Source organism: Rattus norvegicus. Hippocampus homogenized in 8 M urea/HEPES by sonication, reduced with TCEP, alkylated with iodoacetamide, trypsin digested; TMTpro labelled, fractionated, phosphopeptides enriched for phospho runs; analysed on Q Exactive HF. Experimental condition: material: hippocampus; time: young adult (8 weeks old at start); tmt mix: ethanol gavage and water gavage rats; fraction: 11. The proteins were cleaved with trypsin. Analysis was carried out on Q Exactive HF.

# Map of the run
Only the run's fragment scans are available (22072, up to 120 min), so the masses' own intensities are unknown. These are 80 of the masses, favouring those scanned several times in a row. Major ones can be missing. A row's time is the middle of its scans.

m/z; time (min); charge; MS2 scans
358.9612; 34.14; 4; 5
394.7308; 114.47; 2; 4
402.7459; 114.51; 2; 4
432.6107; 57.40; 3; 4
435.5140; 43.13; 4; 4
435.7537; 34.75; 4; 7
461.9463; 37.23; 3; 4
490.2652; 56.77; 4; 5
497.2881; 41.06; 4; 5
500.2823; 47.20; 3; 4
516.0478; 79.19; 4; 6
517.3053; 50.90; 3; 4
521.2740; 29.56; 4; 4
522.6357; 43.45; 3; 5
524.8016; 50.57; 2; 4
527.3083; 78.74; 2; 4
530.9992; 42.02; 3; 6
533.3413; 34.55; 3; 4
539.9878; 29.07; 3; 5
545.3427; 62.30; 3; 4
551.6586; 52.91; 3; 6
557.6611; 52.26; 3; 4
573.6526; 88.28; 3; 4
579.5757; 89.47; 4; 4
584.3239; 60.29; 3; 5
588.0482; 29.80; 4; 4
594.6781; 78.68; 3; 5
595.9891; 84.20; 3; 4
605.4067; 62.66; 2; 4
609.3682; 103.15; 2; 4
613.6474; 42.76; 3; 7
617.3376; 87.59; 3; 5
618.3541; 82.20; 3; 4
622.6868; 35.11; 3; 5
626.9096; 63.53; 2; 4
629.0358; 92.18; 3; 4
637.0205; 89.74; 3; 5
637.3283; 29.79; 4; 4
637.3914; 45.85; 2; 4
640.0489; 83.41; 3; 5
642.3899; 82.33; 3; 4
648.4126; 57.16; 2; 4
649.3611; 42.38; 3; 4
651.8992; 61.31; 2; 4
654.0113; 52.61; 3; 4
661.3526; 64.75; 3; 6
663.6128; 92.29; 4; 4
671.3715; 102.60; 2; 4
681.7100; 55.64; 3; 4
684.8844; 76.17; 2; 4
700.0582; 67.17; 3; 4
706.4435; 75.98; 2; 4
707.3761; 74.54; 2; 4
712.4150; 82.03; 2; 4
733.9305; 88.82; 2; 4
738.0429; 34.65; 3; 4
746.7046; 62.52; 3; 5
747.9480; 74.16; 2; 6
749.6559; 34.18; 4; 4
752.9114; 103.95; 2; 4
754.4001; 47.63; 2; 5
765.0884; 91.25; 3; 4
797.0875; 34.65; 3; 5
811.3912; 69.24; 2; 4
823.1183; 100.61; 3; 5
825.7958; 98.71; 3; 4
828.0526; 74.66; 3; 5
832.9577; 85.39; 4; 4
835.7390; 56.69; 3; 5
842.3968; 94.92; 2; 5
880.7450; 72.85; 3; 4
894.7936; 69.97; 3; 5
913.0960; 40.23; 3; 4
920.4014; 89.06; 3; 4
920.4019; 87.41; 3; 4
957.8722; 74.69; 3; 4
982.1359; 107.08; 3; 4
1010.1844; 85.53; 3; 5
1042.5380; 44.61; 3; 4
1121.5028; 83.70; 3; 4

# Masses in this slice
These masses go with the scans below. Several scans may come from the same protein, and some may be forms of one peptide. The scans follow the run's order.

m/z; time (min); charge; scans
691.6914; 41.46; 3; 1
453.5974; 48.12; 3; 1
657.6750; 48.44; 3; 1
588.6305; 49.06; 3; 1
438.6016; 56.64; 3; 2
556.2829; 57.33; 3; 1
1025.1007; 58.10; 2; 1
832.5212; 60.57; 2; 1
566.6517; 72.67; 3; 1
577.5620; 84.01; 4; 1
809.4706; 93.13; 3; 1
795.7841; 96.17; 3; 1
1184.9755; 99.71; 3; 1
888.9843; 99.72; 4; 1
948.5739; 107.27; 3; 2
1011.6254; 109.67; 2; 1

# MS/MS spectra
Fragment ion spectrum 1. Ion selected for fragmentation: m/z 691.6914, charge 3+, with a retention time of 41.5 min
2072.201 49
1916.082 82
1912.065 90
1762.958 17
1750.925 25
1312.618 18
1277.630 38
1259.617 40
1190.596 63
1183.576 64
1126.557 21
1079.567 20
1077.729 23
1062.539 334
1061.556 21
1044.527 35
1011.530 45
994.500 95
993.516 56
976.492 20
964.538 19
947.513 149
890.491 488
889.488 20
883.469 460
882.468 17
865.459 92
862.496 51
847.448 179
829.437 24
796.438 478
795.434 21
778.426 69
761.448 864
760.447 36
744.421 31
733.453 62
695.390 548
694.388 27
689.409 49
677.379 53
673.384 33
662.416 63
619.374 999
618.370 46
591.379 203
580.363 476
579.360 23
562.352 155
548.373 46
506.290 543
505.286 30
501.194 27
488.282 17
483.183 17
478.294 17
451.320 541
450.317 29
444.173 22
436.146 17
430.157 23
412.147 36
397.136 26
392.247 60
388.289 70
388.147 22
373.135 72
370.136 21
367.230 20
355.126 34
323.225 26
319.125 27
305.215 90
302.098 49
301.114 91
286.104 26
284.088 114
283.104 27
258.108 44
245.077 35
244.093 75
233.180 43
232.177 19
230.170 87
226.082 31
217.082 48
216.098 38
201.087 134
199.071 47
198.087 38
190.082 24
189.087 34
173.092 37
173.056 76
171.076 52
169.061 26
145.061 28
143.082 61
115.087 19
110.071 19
Top hit: [TMTpro]-SNIAAEGDQSTDEK[TMTpro]
Est. probability: 0.99
Other candidates: none
Protein: Nuclear receptor coactivator 7 (Ncoa7, F1LWN1)
What each peak is: b3 at 619.374 | b5 at 761.448 | y3 at 695.390 | b2 at 506.290 | y1 at 451.320 | b6 at 890.491 | y4 at 796.438 | y2 at 580.363 | y5 at 883.469 | b8 at 1062.539 | a3 at 591.379 | y2-H2O at 562.352 | b7 at 947.513 | internal AE at 201.087 | internal EGD-H2O at 284.088 | y6-NH3 at 994.500 | y5-H2O at 865.459 | internal GDQ at 301.114 | intact tag at 305.215 | internal GD at 173.056 | internal DQ at 244.093 | internal AEGD at 373.135 | y4-H2O at 778.426 | y8 at 1183.576 | b9 at 1190.596 | a5 at 733.453 | internal AA at 143.082 | b1 at 392.247 | y6-H2O at 993.516 | y3-H2O at 677.379 | internal ST-H2O at 171.076 | a6 at 862.496 | internal EGD at 302.098 | internal TD at 217.082 | internal TD-H2O at 199.071 | y6 at 1011.530 | internal AEG at 258.108 | b10-H2O at 1259.617 | internal QS-H2O at 198.087 | b10 at 1277.630 | internal QS at 216.098 | internal AE-CO at 173.092 | internal DE at 245.077 | b8-H2O at 1044.527 | internal ST at 189.087 | b4-NH3 at 673.384 | b5-NH3 at 744.421 | internal GD-CO at 145.061 | internal EGDQ at 430.157 | internal GDQS at 388.147 | y7 at 1126.557 | internal AA-CO at 115.087 | y9 at 1312.618 | b2-H2O at 488.282 | a2 at 478.294

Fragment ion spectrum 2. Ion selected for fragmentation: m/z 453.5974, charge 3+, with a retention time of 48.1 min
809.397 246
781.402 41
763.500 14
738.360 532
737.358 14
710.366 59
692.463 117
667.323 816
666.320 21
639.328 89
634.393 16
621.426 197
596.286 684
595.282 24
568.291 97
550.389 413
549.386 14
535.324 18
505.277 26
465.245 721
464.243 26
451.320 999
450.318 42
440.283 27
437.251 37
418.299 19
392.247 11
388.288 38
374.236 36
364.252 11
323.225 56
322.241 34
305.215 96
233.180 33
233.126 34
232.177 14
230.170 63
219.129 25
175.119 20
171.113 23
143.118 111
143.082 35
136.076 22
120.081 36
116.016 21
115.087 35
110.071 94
Top hit: [TMTpro]-C[Carbamidomethyl]MAAAVK[TMTpro]
Est. probability: 0.99
Other candidates: none
Protein: 3-oxoacyl-[acyl-carrier-protein] synthase, mitochondrial (Oxsm, G3V6R7)
What each peak is: y1 at 451.320 | b3 at 667.323 | b1 at 465.245 | b2 at 596.286 | b4 at 738.360 | y2 at 550.389 | b5 at 809.397 | y3 at 621.426 | y4 at 692.463 | internal AV-CO at 143.118 | a2 at 568.291 | intact tag at 305.215 | a3 at 639.328 | a4 at 710.366 | a5 at 781.402 | a1 at 437.251 | internal AA-CO at 115.087 | internal AA at 143.082 | internal AV at 171.113 | y5 at 763.500

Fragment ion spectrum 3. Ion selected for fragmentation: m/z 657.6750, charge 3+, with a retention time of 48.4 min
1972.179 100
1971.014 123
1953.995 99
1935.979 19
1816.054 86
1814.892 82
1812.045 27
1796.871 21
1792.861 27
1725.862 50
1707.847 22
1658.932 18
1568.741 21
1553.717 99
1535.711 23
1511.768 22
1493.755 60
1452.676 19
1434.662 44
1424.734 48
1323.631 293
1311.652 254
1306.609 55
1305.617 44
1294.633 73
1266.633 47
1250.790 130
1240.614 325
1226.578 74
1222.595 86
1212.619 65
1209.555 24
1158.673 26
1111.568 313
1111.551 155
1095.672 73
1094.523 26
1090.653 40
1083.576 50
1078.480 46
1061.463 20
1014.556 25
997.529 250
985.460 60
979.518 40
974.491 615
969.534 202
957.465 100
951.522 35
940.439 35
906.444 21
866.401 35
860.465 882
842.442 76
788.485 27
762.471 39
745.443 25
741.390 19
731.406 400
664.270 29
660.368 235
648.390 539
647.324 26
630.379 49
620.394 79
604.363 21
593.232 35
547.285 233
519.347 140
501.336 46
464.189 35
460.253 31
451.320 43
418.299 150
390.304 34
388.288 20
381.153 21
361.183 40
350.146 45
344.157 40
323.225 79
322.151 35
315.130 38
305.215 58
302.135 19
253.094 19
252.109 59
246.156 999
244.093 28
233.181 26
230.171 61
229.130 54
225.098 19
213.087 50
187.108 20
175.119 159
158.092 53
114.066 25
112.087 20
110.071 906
Top hit: [TMTpro]-LTEPDHNEALSVDAR
Est. probability: 0.99
Other candidates: none
Protein: DNA topoisomerase (Top3b, D4A9Z2)
What each peak is: y2 at 246.156 | immonium H at 110.071 | b5 at 860.465 | y9 at 974.491 | b3 at 648.390 | y7 at 731.406 | b8 at 1240.614 | b7 at 1111.568 | y12 at 1323.631 | b9 at 1311.652 | b6 at 997.529 | y6 at 660.368 | y5 at 547.285 | a6 at 969.534 | y1 at 175.119 | y10 at 1111.551 | b1 at 418.299 | b2 at 519.347 | parent at 1971.014 | y9-NH3 at 957.465 | y14 at 1553.717 | b8-H2O at 1222.595 | a3 at 620.394 | y11 at 1226.578 | b9-NH3 at 1294.633 | a8 at 1212.619 | b11-H2O at 1493.755 | internal HN at 252.109 | intact tag at 305.215 | y12-NH3 at 1306.609 | y2-NH3 at 229.130 | y1-NH3 at 158.092 | b13 at 1725.862 | a7 at 1083.576 | internal PD at 213.087 | b3-H2O at 630.379 | b10 at 1424.734 | b2-H2O at 501.336 | internal PDH at 350.146 | y12-H2O at 1305.617 | y13-H2O at 1434.662 | y3 at 361.183 | y3-NH3 at 344.157 | b6-H2O at 979.518 | internal NEA at 315.130 | internal PDHN at 464.189 | internal PDHNE at 593.232 | a1 at 390.304 | y4 at 460.253 | internal PDHNEA at 664.270 | internal NE at 244.093 | b9-H2O 2+ at 647.324 | b4 at 745.443 | y11-NH3 at 1209.555 | y14-H2O at 1535.711 | b11 at 1511.768 | b13-H2O at 1707.847 | internal HNE at 381.153 | internal SV at 187.108 | immonium R-NH3 at 112.087 | internal SVD at 302.135 | internal DH at 253.094 | internal DH-CO at 225.098 | y13 at 1452.676

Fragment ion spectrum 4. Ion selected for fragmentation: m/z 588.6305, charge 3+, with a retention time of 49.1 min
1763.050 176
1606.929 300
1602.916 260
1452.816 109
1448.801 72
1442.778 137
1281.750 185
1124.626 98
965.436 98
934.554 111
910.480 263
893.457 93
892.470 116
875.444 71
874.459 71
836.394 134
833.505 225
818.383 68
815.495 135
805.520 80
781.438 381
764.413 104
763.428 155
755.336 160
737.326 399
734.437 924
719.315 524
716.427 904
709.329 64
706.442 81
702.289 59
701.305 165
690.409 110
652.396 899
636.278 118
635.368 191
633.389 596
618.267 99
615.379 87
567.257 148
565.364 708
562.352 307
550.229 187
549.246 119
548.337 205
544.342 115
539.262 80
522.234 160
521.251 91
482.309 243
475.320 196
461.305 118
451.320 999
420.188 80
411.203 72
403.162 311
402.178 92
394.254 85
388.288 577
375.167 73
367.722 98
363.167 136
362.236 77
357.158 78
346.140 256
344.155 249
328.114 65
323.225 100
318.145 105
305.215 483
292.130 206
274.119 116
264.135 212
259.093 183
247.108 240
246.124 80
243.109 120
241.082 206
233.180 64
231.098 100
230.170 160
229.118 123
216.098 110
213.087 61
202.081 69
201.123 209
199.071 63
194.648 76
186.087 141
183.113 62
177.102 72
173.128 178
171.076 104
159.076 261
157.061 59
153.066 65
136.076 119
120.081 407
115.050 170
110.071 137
Top hit: QYAGFSTVEESNK[TMTpro]
Est. probability: 0.99
Other candidates: none
Protein: Methylmalonyl-CoA mutase, mitochondrial (Mmut, D3ZKG1)
What each peak is: y1 at 451.320 | y3 at 652.396 | y2 at 565.364 | intact tag at 305.215 | immonium F at 120.081 | b7-H2O at 737.326 | y4 at 781.438 | b4-NH3 at 403.162 | y5 at 910.480 | b3-NH3 at 346.140 | a2 at 264.135 | b2 at 292.130 | y2-NH3 at 548.337 | y3-NH3 at 635.368 | b5-NH3 at 550.229 | b7 at 755.336 | y4-H2O at 763.428 | b5 at 567.257 | b3 at 363.167 | b8-H2O at 836.394 | immonium Y at 136.076 | b5-H2O at 549.246 | b6-H2O at 636.278 | y5-H2O at 892.470 | b2-H2O at 274.119 | y4-NH3 at 764.413 | b9-H2O at 965.436 | y5-NH3 at 893.457 | b4-H2O at 402.178 | b4 at 420.188 | a5 at 539.262

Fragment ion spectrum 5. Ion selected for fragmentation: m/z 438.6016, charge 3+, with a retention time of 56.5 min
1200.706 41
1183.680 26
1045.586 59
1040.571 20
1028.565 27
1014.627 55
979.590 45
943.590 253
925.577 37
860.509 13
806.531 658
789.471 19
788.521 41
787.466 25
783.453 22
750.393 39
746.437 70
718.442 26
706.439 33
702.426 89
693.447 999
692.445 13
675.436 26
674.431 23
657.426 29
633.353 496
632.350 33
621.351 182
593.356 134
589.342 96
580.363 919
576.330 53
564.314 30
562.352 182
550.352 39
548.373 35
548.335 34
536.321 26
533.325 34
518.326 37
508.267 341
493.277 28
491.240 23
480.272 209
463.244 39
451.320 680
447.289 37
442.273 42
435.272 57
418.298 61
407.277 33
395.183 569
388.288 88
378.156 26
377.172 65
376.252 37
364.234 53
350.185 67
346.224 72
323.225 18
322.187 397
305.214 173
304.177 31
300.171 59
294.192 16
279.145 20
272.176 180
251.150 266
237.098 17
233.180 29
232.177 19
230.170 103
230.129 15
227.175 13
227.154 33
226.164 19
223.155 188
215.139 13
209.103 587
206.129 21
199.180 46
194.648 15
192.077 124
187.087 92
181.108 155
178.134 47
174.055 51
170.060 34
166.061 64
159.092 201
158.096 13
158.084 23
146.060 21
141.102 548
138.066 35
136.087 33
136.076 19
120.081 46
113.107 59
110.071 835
Top hit: LWAHLIEK[TMTpro]
Est. probability: 0.99
Other candidates: none
Protein: Methylmalonyl-CoA mutase, mitochondrial (Mmut, D3ZKG1)
What each peak is: y3 at 693.447 | y2 at 580.363 | immonium H at 110.071 | y1 at 451.320 | y4 at 806.531 | internal AH at 209.103 | internal WAH at 395.183 | internal AHL at 322.187 | b4 at 508.267 | internal HL at 251.150 | y5 at 943.590 | a4 at 480.272 | immonium W at 159.092 | internal HL-CO at 223.155 | b5 at 621.351 | y2-H2O at 562.352 | a2 at 272.176 | intact tag at 305.214 | internal AH-CO at 181.108 | a5 at 593.356 | b2 at 300.171 | internal AHLI at 435.272 | y6 at 1014.627 | internal HLI at 364.234 | internal LI-CO at 199.180 | y7 at 1200.706 | y4-H2O at 788.521 | y5-H2O at 925.577 | internal HLIE at 493.277 | y7-NH3 at 1183.680 | y3-H2O at 675.436 | y1 2+ at 226.164 | internal LI at 227.175

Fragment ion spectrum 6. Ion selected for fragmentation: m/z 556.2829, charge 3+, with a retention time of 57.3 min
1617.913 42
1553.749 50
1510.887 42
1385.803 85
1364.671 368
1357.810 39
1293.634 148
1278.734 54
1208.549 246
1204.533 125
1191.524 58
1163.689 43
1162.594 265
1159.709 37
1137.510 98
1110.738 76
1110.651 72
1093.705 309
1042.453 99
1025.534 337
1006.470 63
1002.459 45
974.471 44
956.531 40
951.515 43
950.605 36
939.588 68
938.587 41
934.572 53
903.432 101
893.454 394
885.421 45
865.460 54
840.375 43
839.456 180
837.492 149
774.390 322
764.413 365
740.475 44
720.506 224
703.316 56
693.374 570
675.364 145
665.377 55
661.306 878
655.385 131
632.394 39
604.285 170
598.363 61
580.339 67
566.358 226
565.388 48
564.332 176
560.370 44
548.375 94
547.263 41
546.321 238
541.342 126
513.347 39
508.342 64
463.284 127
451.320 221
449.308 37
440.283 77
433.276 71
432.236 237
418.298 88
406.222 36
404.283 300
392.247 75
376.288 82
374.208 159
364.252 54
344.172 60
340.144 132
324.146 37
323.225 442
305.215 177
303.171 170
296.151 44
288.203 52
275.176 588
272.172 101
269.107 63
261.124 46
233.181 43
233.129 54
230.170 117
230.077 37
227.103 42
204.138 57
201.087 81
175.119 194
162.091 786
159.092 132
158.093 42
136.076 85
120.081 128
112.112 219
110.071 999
Top hit: [TMTpro]-SATEAELGGDAWR
Est. probability: 0.99
Other candidates: none
Protein: DNA topoisomerase (Top3b, D4A9Z2)
What each peak is: y6 at 661.306 | b4 at 693.374 | b6 at 893.454 | b5 at 764.413 | y7 at 774.390 | b3-H2O at 546.321 | y3 at 432.236 | y1 at 175.119 | intact tag at 305.215 | b3 at 564.332 | y5 at 604.285 | b4-H2O at 675.364 | immonium W at 159.092 | b2 at 463.284 | y8 at 903.432 | b1 at 392.247 | y2-NH3 at 344.172 | a4 at 665.377 | a1 at 364.252 | a6 at 865.460 | y8-H2O at 885.421 | y9 at 974.471 | y1-NH3 at 158.093 | y4 at 547.263 | internal GGD at 230.077

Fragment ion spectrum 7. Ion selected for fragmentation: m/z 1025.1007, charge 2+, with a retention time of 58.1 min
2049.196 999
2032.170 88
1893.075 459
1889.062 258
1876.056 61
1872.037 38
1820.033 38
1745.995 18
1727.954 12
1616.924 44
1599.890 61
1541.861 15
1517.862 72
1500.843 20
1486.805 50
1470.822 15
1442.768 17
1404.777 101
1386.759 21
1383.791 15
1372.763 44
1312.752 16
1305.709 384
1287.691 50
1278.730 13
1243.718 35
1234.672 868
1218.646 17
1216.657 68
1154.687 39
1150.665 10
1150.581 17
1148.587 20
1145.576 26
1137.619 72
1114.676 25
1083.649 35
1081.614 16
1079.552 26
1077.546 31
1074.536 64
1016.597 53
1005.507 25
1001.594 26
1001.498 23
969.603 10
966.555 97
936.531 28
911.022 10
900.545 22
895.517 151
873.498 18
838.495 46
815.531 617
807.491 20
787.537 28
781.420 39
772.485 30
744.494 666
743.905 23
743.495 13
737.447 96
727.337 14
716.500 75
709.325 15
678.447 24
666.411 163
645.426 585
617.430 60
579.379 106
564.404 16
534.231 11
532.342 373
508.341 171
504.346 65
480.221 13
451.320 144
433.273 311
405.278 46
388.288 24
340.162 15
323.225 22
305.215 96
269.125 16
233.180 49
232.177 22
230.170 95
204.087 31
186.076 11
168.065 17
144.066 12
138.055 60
Top hit: [TMTpro]-QVLVAPGNAGTASAGK[TMTpro]
Est. probability: 0.99
Other candidates: none
Protein: Trifunctional purine biosynthetic protein adenosine-3 (Gart, A6JLG8)
What each peak is: parent at 2049.196 | y11 at 1234.672 | b4 at 744.494 | b5 at 815.531 | b3 at 645.426 | y12 at 1305.709 | b2 at 532.342 | b1 at 433.273 | y2 at 508.341 | y4 at 666.411 | y7 at 895.517 | y1 at 451.320 | y3 at 579.379 | y13 at 1404.777 | y8 at 966.555 | intact tag at 305.215 | y5 at 737.447 | a4 at 716.500 | y14 at 1517.862 | y10 at 1137.619 | y11-H2O at 1216.657 | a2 at 504.346 | y15-NH3 at 1599.890 | a3 at 617.430 | parent-NH3 2+ at 1016.597 | y12-H2O at 1287.691 | a1 at 405.278 | y6 at 838.495 | y15 at 1616.924 | b9 at 1154.687 | b8 at 1083.649 | a5 at 787.537 | y13-H2O at 1386.759 | y14-NH3 at 1500.843 | b11 at 1312.752 | internal PGN at 269.125 | b12 at 1383.791 | b14 at 1541.861 | b13 at 1470.822 | internal APGN at 340.162 | b7 at 969.603

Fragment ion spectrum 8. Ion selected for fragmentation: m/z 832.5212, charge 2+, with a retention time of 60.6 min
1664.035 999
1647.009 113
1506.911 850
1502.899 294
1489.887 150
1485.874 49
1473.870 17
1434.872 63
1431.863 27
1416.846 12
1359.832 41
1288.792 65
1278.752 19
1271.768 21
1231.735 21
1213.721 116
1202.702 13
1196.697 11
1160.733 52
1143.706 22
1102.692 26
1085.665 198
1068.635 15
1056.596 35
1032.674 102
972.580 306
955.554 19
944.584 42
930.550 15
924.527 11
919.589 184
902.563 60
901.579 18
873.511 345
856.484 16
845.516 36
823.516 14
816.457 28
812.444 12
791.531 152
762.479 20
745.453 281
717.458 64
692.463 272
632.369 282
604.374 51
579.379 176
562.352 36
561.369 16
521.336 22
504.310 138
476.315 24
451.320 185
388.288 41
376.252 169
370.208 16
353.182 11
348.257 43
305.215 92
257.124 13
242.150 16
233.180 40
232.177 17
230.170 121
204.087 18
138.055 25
Top hit: [TMTpro]-AQQIQVLQK[TMTpro]
Est. probability: 0.99
Other candidates: none
Protein: Fibrinogen alpha chain (Fga, P06399)
What each peak is: parent at 1664.035 | b5 at 873.511 | b6 at 972.580 | b3 at 632.369 | b4 at 745.453 | y3 at 692.463 | b7 at 1085.665 | y1 at 451.320 | y5 at 919.589 | y2 at 579.379 | b1 at 376.252 | y4 at 791.531 | b2 at 504.310 | b8 at 1213.721 | y6 at 1032.674 | intact tag at 305.215 | y8 at 1288.792 | a4 at 717.458 | y5-NH3 at 902.563 | y7 at 1160.733 | a3 at 604.374 | a1 at 348.257 | a6 at 944.584 | y2-NH3 at 562.352 | a5 at 845.516 | a2 at 476.315 | y7-NH3 at 1143.706 | y8-NH3 at 1271.768 | b6-NH3 at 955.554 | internal QQI at 370.208 | y2-H2O at 561.369 | b5-NH3 at 856.484 | internal QI at 242.150 | b7-NH3 at 1068.635 | parent-H2O 2+ at 823.516 | internal QQ at 257.124 | b8-NH3 at 1196.697

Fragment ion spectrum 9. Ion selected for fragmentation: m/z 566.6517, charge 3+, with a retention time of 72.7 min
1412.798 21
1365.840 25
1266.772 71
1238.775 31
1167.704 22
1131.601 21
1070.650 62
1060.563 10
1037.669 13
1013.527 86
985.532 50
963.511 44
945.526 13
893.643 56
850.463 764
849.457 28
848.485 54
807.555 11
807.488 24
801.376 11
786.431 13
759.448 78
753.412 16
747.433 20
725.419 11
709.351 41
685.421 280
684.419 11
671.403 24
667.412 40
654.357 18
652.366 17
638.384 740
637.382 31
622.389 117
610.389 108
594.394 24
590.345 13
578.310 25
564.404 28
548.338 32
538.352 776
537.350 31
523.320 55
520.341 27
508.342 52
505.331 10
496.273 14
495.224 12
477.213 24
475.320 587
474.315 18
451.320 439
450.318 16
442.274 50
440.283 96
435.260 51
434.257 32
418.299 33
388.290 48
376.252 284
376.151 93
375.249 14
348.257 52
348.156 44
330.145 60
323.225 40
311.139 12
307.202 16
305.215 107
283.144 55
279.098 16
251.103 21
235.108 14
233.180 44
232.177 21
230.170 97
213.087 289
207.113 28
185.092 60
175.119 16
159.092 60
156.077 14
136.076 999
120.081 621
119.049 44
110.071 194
Top hit: [TMTpro]-AVYPDYFSK[TMTpro]
Est. probability: 0.99
Other candidates: none
Protein: NADH dehydrogenase [ubiquinone] 1 beta subcomplex subunit 9 (Ndufb9, B5DER0)
What each peak is: immonium Y at 136.076 | y2 at 538.352 | b5 at 850.463 | b3 at 638.384 | immonium F at 120.081 | b2 at 475.320 | y1 at 451.320 | internal PD at 213.087 | b1 at 376.252 | y3 at 685.421 | a3 at 610.389 | intact tag at 305.215 | internal YPD at 376.151 | b6 at 1013.527 | internal PD-CO at 185.092 | internal YF-CO at 283.144 | y4 at 848.485 | a1 at 348.257 | a6 at 985.532 | y5 at 963.511 | y3-H2O at 667.412 | internal FS-CO at 207.113 | y2-H2O at 520.341 | internal DY-CO at 251.103 | internal DY at 279.098 | internal FS at 235.108 | internal YF at 311.139 | y6 at 1060.563

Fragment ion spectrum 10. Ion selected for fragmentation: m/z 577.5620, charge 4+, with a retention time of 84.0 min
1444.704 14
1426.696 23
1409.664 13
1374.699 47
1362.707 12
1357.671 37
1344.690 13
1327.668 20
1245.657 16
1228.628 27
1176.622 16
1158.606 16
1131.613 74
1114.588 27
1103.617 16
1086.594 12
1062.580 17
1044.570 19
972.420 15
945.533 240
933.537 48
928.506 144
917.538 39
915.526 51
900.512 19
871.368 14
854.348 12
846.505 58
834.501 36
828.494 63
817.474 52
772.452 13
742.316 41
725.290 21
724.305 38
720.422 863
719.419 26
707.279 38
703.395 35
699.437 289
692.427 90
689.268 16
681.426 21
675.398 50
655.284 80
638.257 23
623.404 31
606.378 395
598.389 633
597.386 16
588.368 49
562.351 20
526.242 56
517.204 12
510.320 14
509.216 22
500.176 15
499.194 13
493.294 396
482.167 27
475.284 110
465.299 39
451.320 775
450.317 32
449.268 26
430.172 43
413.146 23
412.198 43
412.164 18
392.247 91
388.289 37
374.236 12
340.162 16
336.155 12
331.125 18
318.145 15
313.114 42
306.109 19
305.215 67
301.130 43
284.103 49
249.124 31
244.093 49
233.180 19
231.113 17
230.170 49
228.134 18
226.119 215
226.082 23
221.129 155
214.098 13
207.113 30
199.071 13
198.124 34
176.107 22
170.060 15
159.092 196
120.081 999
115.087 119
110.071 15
Top hit: [TMTpro]-STLNPQWNESFTFK[TMTpro]
Est. probability: 0.99
Other candidates: none
Protein: Protein kinase C alpha type (Prkca, P05696)
What each peak is: immonium F at 120.081 | b4 at 720.422 | y1 at 451.320 | y2 at 598.389 | b2 at 493.294 | b3 at 606.378 | y3 at 699.437 | b6 at 945.533 | internal PQ at 226.119 | immonium W at 159.092 | internal FT-CO at 221.129 | b6-NH3 at 928.506 | b2-H2O at 475.284 | b1 at 392.247 | a4 at 692.427 | internal PQWNE at 655.284 | b7 at 1131.613 | intact tag at 305.215 | y4-H2O at 828.494 | y4 at 846.505 | internal NPQW at 526.242 | b5 at 817.474 | y5-H2O at 915.526 | b3-H2O at 588.368 | internal NE at 244.093 | y5 at 933.537 | b9 at 1374.699 | internal WNE at 430.172 | internal WN at 301.130 | internal PQW at 412.198 | internal NES-H2O at 313.114 | internal PQWNES at 742.316 | a6 at 917.538 | a2 at 465.299 | b9-NH3 at 1357.671 | b4-NH3 at 703.395 | internal PQ-CO at 198.124 | internal FT at 249.124 | b7-NH3 at 1114.588 | b8-NH3 at 1228.628 | internal NE-H2O at 226.082 | y3-H2O at 681.426 | y6-H2O at 1044.570 | internal NES at 331.125 | internal WNE-H2O at 412.164 | internal LN at 228.134 | internal FT-H2O at 231.113 | y6 at 1062.580 | a7 at 1103.617 | y7 at 1176.622 | y7-H2O at 1158.606 | b8 at 1245.657 | internal NPQ at 340.162 | internal SFT-H2O at 318.145 | b10-NH3 at 1444.704 | y8-H2O at 1344.690 | y8 at 1362.707 | internal WNES at 517.204 | internal SFT at 336.155

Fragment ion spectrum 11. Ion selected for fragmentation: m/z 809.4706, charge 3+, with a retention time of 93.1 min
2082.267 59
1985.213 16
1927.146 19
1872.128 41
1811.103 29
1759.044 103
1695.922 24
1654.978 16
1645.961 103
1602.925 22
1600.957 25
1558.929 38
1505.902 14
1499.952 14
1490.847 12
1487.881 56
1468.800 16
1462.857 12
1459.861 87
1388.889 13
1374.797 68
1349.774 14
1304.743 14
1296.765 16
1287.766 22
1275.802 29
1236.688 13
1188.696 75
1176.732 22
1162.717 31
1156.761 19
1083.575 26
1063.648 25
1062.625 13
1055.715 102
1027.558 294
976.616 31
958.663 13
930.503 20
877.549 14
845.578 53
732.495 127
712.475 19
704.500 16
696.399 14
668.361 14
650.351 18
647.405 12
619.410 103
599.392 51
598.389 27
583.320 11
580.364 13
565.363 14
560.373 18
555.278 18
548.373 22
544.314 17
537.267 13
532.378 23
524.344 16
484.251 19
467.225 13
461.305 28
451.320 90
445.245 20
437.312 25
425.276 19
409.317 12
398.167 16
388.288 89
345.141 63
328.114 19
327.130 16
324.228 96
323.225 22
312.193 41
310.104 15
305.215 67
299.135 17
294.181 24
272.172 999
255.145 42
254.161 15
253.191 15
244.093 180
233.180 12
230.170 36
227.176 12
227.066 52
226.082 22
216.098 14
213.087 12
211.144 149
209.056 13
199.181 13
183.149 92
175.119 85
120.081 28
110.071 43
Top hit: DQTPLILSVK[TMTpro]PSFLVPDPR
Est. probability: 0.99
Other candidates: none
Protein: KIAA1549 homolog (Kiaa1549, D3Z9D0)
What each peak is: y2 at 272.172 | y9 at 1027.558 | b2 at 244.093 | internal PL at 211.144 | internal LSVK[TMTpro] at 732.495 | internal SVK[TMTpro] at 619.410 | y13 at 1759.044 | y12 at 1645.961 | internal PLI at 324.228 | internal PL-CO at 183.149 | y10 at 1459.861 | y1 at 175.119 | intact tag at 305.215 | b3 at 345.141 | y16 at 2082.267 | b2-NH3 at 227.066 | y2-NH3 at 255.145 | internal TPL at 312.193 | y14 at 1872.128 | y11 at 1558.929 | immonium F at 120.081 | internal PLIL at 437.312 | internal TPL-H2O at 294.181 | internal VK[TMTpro] at 532.378 | b2-H2O at 226.082 | internal PSFL at 445.245 | y8 at 930.503 | y4 at 484.251 | b3-NH3 at 328.114 | internal TPLI at 425.276 | b6-H2O at 650.351 | b5 at 555.278 | internal PSFLV at 544.314 | y15 at 1985.213 | internal PLILS at 524.344 | b3-H2O at 327.130 | y2-H2O at 254.161 | a2 at 216.098 | b6 at 668.361 | y6 at 696.399 | b5-H2O at 537.267 | y4-NH3 at 467.225 | internal LI-CO at 199.181 | internal PD at 213.087 | internal LI at 227.176 | y5 at 583.320

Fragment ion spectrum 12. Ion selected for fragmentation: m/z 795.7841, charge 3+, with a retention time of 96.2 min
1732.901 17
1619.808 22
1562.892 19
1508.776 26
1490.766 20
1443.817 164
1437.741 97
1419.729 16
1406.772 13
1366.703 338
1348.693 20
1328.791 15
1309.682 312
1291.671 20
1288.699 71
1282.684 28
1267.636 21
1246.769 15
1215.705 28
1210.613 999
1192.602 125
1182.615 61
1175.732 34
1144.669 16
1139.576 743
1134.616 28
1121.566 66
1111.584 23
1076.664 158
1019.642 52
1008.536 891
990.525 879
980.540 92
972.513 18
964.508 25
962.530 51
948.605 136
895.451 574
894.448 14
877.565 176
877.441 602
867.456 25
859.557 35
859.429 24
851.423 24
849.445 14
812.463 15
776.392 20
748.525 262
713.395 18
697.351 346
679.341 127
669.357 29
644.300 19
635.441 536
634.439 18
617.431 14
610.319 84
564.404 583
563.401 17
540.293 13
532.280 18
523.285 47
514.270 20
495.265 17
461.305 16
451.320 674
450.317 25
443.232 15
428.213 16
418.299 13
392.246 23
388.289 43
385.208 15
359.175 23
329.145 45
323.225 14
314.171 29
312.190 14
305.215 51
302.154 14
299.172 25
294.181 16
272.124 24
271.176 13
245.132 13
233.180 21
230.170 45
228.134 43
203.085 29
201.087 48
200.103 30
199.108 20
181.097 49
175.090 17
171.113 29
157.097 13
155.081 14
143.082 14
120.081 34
Top hit: [TMTpro]-SMSSPTIMAVGAAELALK[TMTpro]
Est. probability: 0.99
Other candidates: none
Protein: 3-oxoacyl-[acyl-carrier-protein] synthase, mitochondrial (Oxsm, G3V6R7)
What each peak is: b9 at 1210.613 | b7 at 1008.536 | b7-H2O at 990.525 | b8 at 1139.576 | y1 at 451.320 | b6-H2O at 877.441 | y2 at 564.404 | b6 at 895.451 | y3 at 635.441 | b4 at 697.351 | b11 at 1366.703 | b10 at 1309.682 | y4 at 748.525 | y5 at 877.565 | y8 at 1076.664 | y6 at 948.605 | b4-H2O at 679.341 | b9-H2O at 1192.602 | b12 at 1437.741 | a7 at 980.540 | b3 at 610.319 | b8-H2O at 1121.566 | a9 at 1182.615 | y7 at 1019.642 | intact tag at 305.215 | internal PT-H2O at 181.097 | internal AE at 201.087 | b2 at 523.285 | internal GAAE at 329.145 | internal AVG at 228.134 | y5-H2O at 859.557 | y9 at 1175.732 | internal GAA at 200.103 | a4 at 669.357 | internal AV at 171.113 | internal AEL at 314.171 | internal MA at 203.085 | b13 at 1508.776 | internal AVGA at 299.172 | a6 at 867.456 | internal SSP at 272.124 | internal MAVG at 359.175 | a8 at 1111.584 | b1 at 392.246 | b14-H2O at 1619.808 | b11-H2O at 1348.693 | b10-H2O at 1291.671 | internal PTIMA at 514.270 | internal PT at 199.108 | b5-H2O at 776.392 | b13-H2O at 1490.766 | internal MA-CO at 175.090 | b15-H2O at 1732.901 | b12-H2O at 1419.729 | internal PTI-H2O at 294.181 | y10 at 1246.769 | internal PTIM at 443.232 | internal AAEL at 385.208 | internal MAV at 302.154 | internal AA at 143.082 | internal PTI at 312.190 | y3-H2O at 617.431 | internal VG at 157.097 | internal IM at 245.132

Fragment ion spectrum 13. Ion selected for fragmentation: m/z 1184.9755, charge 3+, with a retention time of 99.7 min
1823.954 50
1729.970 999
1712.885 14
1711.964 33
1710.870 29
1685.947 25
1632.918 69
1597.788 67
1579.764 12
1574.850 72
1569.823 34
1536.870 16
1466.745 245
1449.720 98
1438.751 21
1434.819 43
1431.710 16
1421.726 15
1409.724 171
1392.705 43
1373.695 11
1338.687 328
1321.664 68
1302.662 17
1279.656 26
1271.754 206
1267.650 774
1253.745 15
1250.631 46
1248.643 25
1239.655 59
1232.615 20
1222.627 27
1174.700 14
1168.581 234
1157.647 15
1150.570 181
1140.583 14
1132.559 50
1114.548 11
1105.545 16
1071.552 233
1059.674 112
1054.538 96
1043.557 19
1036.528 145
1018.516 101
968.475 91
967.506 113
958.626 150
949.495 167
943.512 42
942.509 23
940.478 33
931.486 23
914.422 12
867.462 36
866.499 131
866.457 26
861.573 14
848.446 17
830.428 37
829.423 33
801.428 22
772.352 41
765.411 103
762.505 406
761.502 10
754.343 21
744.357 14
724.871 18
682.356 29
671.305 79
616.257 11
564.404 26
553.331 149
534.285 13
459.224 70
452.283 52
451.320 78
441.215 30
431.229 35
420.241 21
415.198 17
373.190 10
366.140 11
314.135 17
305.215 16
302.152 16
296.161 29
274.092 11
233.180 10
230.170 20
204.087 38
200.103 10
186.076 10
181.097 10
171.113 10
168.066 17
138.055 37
Top hit: [TMTpro]-FTPDTTSNVAAGMLIPPTYPDTPVPTLK[TMTpro]
Est. probability: 0.99
Other candidates: none
Protein: D-aspartate oxidase (Ddo, D3ZDM7)
What each peak is: y13 at 1729.970 | b9 at 1267.650 | y4 at 762.505 | b10 at 1338.687 | b12 at 1466.745 | b8 at 1168.581 | y9 at 1271.754 | b8-H2O at 1150.570 | b11 at 1409.724 | b6-H2O at 949.495 | y6 at 958.626 | b2 at 553.331 | b7-H2O at 1036.528 | b6 at 967.506 | y7 at 1059.674 | b4 at 765.411 | b12-NH3 at 1449.720 | b7 at 1054.538 | internal PPTYPD at 671.305 | y1 at 451.320 | internal PPTY at 459.224 | y12 at 1632.918 | b10-NH3 at 1321.664 | b13 at 1597.788 | a9 at 1239.655 | b1 at 452.283 | b15 at 1823.954 | b9-NH3 at 1250.631 | b11-NH3 at 1392.705 | y10 at 1434.819 | y13-H2O at 1711.964 | b14 at 1710.870 | internal PPT at 296.161 | y2 at 564.404 | b5 at 866.457 | a12 at 1438.751 | b5-H2O at 848.446 | internal TPD at 314.135 | intact tag at 305.215 | internal GML at 302.152 | y9-H2O at 1253.745 | a8 at 1140.583 | y5 at 861.573 | y8 at 1174.700 | b13-H2O at 1579.764 | internal PDTTSN at 616.257 | internal AAG at 200.103 | internal AGML at 373.190 | internal VA at 171.113

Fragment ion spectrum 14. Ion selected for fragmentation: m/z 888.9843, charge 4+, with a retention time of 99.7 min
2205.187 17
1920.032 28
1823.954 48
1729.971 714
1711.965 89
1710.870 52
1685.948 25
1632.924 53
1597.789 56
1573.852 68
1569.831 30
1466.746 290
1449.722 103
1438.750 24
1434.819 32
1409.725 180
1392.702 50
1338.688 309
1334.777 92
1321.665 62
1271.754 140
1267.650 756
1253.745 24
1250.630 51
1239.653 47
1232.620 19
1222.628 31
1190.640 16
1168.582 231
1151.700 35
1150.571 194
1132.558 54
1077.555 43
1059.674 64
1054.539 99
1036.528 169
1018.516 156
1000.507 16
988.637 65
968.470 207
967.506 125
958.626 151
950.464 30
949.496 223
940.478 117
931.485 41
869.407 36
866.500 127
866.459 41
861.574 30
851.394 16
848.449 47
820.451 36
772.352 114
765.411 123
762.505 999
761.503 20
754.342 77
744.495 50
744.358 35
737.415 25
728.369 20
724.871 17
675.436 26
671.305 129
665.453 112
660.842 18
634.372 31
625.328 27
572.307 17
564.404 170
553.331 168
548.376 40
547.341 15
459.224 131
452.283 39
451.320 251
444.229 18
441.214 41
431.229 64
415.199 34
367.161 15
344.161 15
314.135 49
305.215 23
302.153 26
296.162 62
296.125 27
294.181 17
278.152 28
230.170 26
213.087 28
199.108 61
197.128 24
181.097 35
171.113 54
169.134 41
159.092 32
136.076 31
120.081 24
Same neutral mass as scan 13, in a different charge state and at about the same time. Shared peaks include that scan's y4, y5, y6, y7, y9, y10, y12 and y13.
Top hit: [TMTpro]-FTPDTTSNVAAGMLIPPTYPDTPVPTLK[TMTpro]
Est. probability: 0.99
Other candidates: none
Protein: D-aspartate oxidase (Ddo, D3ZDM7)
What each peak is: y4 at 762.505 | b9 at 1267.650 | y13 at 1729.971 | b10 at 1338.688 | b12 at 1466.746 | y1 at 451.320 | b8 at 1168.582 | b6-H2O at 949.496 | b8-H2O at 1150.571 | b11 at 1409.725 | y2 at 564.404 | b7-H2O at 1036.528 | b2 at 553.331 | y6 at 958.626 | y9 at 1271.754 | internal PPTY at 459.224 | internal PPTYPD at 671.305 | b6 at 967.506 | b4 at 765.411 | y3 at 665.453 | b12-NH3 at 1449.722 | b7 at 1054.539 | y13-H2O at 1711.965 | y7 at 1059.674 | b10-NH3 at 1321.665 | internal PPT at 296.162 | internal TP at 199.108 | b13 at 1597.789 | internal VA at 171.113 | y12 at 1632.924 | b14 at 1710.870 | b9-NH3 at 1250.630 | y4-H2O at 744.495 | b11-NH3 at 1392.702 | internal TPD at 314.135 | b15 at 1823.954 | a9 at 1239.653 | b5-H2O at 848.449 | b5 at 866.459 | internal PV-CO at 169.134 | b1 at 452.283 | internal TP-H2O at 181.097 | y10 at 1434.819 | immonium Y at 136.076 | y5 at 861.574 | internal PD at 213.087 | internal PPT-H2O at 278.152 | internal TPD-H2O at 296.125 | internal GML at 302.153 | a4 at 737.415 | y9-H2O at 1253.745 | a12 at 1438.750 | internal PV at 197.128 | immonium F at 120.081 | intact tag at 305.215 | internal PVP at 294.181

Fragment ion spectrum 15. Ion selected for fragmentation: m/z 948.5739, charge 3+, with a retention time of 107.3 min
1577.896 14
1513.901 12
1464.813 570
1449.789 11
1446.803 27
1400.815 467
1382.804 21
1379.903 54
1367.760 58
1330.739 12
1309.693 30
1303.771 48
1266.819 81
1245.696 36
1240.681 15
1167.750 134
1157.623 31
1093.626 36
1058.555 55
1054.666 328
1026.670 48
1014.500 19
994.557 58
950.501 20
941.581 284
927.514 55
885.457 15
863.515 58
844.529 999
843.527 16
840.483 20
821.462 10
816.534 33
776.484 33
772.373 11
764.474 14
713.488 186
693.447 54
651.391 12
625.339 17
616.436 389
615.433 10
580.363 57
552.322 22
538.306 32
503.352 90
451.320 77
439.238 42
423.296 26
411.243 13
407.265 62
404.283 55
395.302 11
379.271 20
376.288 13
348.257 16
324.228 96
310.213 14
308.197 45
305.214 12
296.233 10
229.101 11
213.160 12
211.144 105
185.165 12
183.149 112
Top hit: [TMTpro]-VVLPMPILVLPPIVMSM[Oxidation]LEK[TMTpro]
Est. probability: 0.99
Other candidates: none
Protein: Sideroflexin-5 (Sfxn5, Q8CFD0)
What each peak is: b5 at 844.529 | y10 at 1464.813 | y10-CH4SO at 1400.815 | b3 at 616.436 | b7 at 1054.666 | b6 at 941.581 | b4 at 713.488 | b8 at 1167.750 | internal LP-CO at 183.149 | internal LP at 211.144 | internal PIL at 324.228 | b2 at 503.352 | b9 at 1266.819 | y1 at 451.320 | internal VLPP at 407.265 | y9 at 1367.760 | y5-CH4SO at 863.515 | y6-CH4SO at 994.557 | y2 at 580.363 | b1 at 404.283 | y5 at 927.514 | y6 at 1058.555 | y3 at 693.447 | b10 at 1379.903 | a7 at 1026.670 | internal LPP at 308.197 | internal LPMP at 439.238 | y7-CH4SO at 1093.626 | y4-CH4SO at 776.484 | a5 at 816.534 | internal PPIVM at 538.306 | y7 at 1157.623 | y10-H2O at 1446.803 | internal PILV at 423.296 | internal PMPIL at 552.322 | y4 at 840.483 | internal PPIVMS at 625.339 | internal VLP at 310.213 | y11 at 1577.896 | a1 at 376.288 | intact tag at 305.214 | internal PMPILV at 651.391 | y11-CH4SO at 1513.901 | internal VL-CO at 185.165 | internal VL at 213.160 | internal PM at 229.101

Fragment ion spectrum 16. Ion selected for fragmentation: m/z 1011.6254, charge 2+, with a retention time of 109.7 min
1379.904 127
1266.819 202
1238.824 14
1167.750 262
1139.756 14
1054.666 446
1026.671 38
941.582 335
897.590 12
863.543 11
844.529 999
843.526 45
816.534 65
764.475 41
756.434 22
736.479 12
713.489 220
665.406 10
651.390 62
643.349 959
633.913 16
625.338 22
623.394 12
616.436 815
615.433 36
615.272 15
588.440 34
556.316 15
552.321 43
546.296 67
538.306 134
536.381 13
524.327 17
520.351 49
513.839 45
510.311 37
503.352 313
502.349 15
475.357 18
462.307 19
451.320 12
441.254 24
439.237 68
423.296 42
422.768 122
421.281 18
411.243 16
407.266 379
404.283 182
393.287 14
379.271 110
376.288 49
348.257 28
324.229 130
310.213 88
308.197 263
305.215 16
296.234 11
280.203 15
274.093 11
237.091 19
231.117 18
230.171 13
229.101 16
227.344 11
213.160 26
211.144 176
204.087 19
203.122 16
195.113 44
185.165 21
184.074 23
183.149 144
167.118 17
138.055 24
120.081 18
Relative to scan 15, this peptide measures about 821.46 Da lighter. Recurring here: scan 15's b3, b4, b5, b6, b7, b8, b9 and b10. Shifted by that mass: that scan's y6 to 237.091 (y2 here), y9 to 546.296 (y5 here), y10 to 643.349 (y6 here), y11 to 756.434 (y7 here).
Top hit: [TMTpro]-VVLPMPILVLPPIVMS
Est. probability: 0.99
Other candidates: none
Protein: Sideroflexin-5 (Sfxn5, Q8CFD0)
What each peak is: b5 at 844.529 | y6 at 643.349 | b3 at 616.436 | b7 at 1054.666 | internal VLPP at 407.266 | b6 at 941.582 | b2 at 503.352 | internal LPP at 308.197 | b8 at 1167.750 | b4 at 713.489 | b9 at 1266.819 | b1 at 404.283 | internal LP at 211.144 | internal LP-CO at 183.149 | internal PPIVM at 538.306 | internal PIL at 324.229 | b10 at 1379.904 | internal VLP at 310.213 | internal LPMP at 439.237 | y5 at 546.296 | a5 at 816.534 | internal PMPILV at 651.390 | a1 at 376.288 | internal PP at 195.113 | internal PMPIL at 552.321 | internal PILV at 423.296 | a7 at 1026.671 | a3 at 588.440 | internal VL at 213.160 | internal VLPM at 441.254 | y6-H2O at 625.338 | y7 at 756.434 | internal VL-CO at 185.165 | y2 at 237.091 | internal VM at 231.117 | a2 at 475.357 | internal LPPI at 421.281 | internal PP-CO at 167.118 | internal PM at 229.101 | internal VM-CO at 203.122 | intact tag at 305.215 | a9 at 1238.824 | a8 at 1139.756 | internal PILVL at 536.381

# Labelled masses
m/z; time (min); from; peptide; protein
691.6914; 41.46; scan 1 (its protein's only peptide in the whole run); [TMTpro]-SNIAAEGDQSTDEK[TMTpro]; Ncoa7 (rests on one peptide)
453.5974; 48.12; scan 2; [TMTpro]-C[Carbamidomethyl]MAAAVK[TMTpro]; Oxsm
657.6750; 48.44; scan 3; [TMTpro]-LTEPDHNEALSVDAR; Top3b
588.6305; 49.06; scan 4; QYAGFSTVEESNK[TMTpro]; Mmut
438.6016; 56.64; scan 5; LWAHLIEK[TMTpro]; Mmut
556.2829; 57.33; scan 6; [TMTpro]-SATEAELGGDAWR; Top3b
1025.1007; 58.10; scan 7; [TMTpro]-QVLVAPGNAGTASAGK[TMTpro]; Gart
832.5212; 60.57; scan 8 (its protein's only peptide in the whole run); [TMTpro]-AQQIQVLQK[TMTpro]; Fga (rests on one peptide)
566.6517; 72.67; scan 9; [TMTpro]-AVYPDYFSK[TMTpro]; Ndufb9
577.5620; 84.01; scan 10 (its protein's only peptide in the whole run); [TMTpro]-STLNPQWNESFTFK[TMTpro]; Prkca (rests on one peptide)
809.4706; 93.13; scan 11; DQTPLILSVK[TMTpro]PSFLVPDPR; KIAA1549 homolog (D3Z9D0)
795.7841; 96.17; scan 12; [TMTpro]-SMSSPTIMAVGAAELALK[TMTpro]; Oxsm
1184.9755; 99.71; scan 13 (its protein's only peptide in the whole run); [TMTpro]-FTPDTTSNVAAGMLIPPTYPDTPVPTLK[TMTpro]; Ddo (rests on one peptide)
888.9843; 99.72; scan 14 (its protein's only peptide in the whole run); [TMTpro]-FTPDTTSNVAAGMLIPPTYPDTPVPTLK[TMTpro]; Ddo (rests on one peptide)
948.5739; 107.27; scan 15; [TMTpro]-VVLPMPILVLPPIVMSM[Oxidation]LEK[TMTpro]; Sfxn5
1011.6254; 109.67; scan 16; [TMTpro]-VVLPMPILVLPPIVMS; Sfxn5

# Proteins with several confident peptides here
- Scans 2 and 12: 2 peptides of 3-oxoacyl-[acyl-carrier-protein] synthase, mitochondrial (Oxsm, G3V6R7). These scans cover residues 111-128 and 324-330 of its 456 residues.
- Scans 3 and 6: 2 peptides of DNA topoisomerase (Top3b, D4A9Z2). These scans cover residues 167-181 and 395-407 of its 862 residues.
- Scans 4 and 5: 2 peptides of Methylmalonyl-CoA mutase, mitochondrial (Mmut, D3ZKG1). These scans cover residues 192-204 and 411-418 of its 833 residues.
- Scans 15 and 16: 2 peptides of Sideroflexin-5 (Sfxn5, Q8CFD0). These scans cover residues 259-278 of its 342 residues.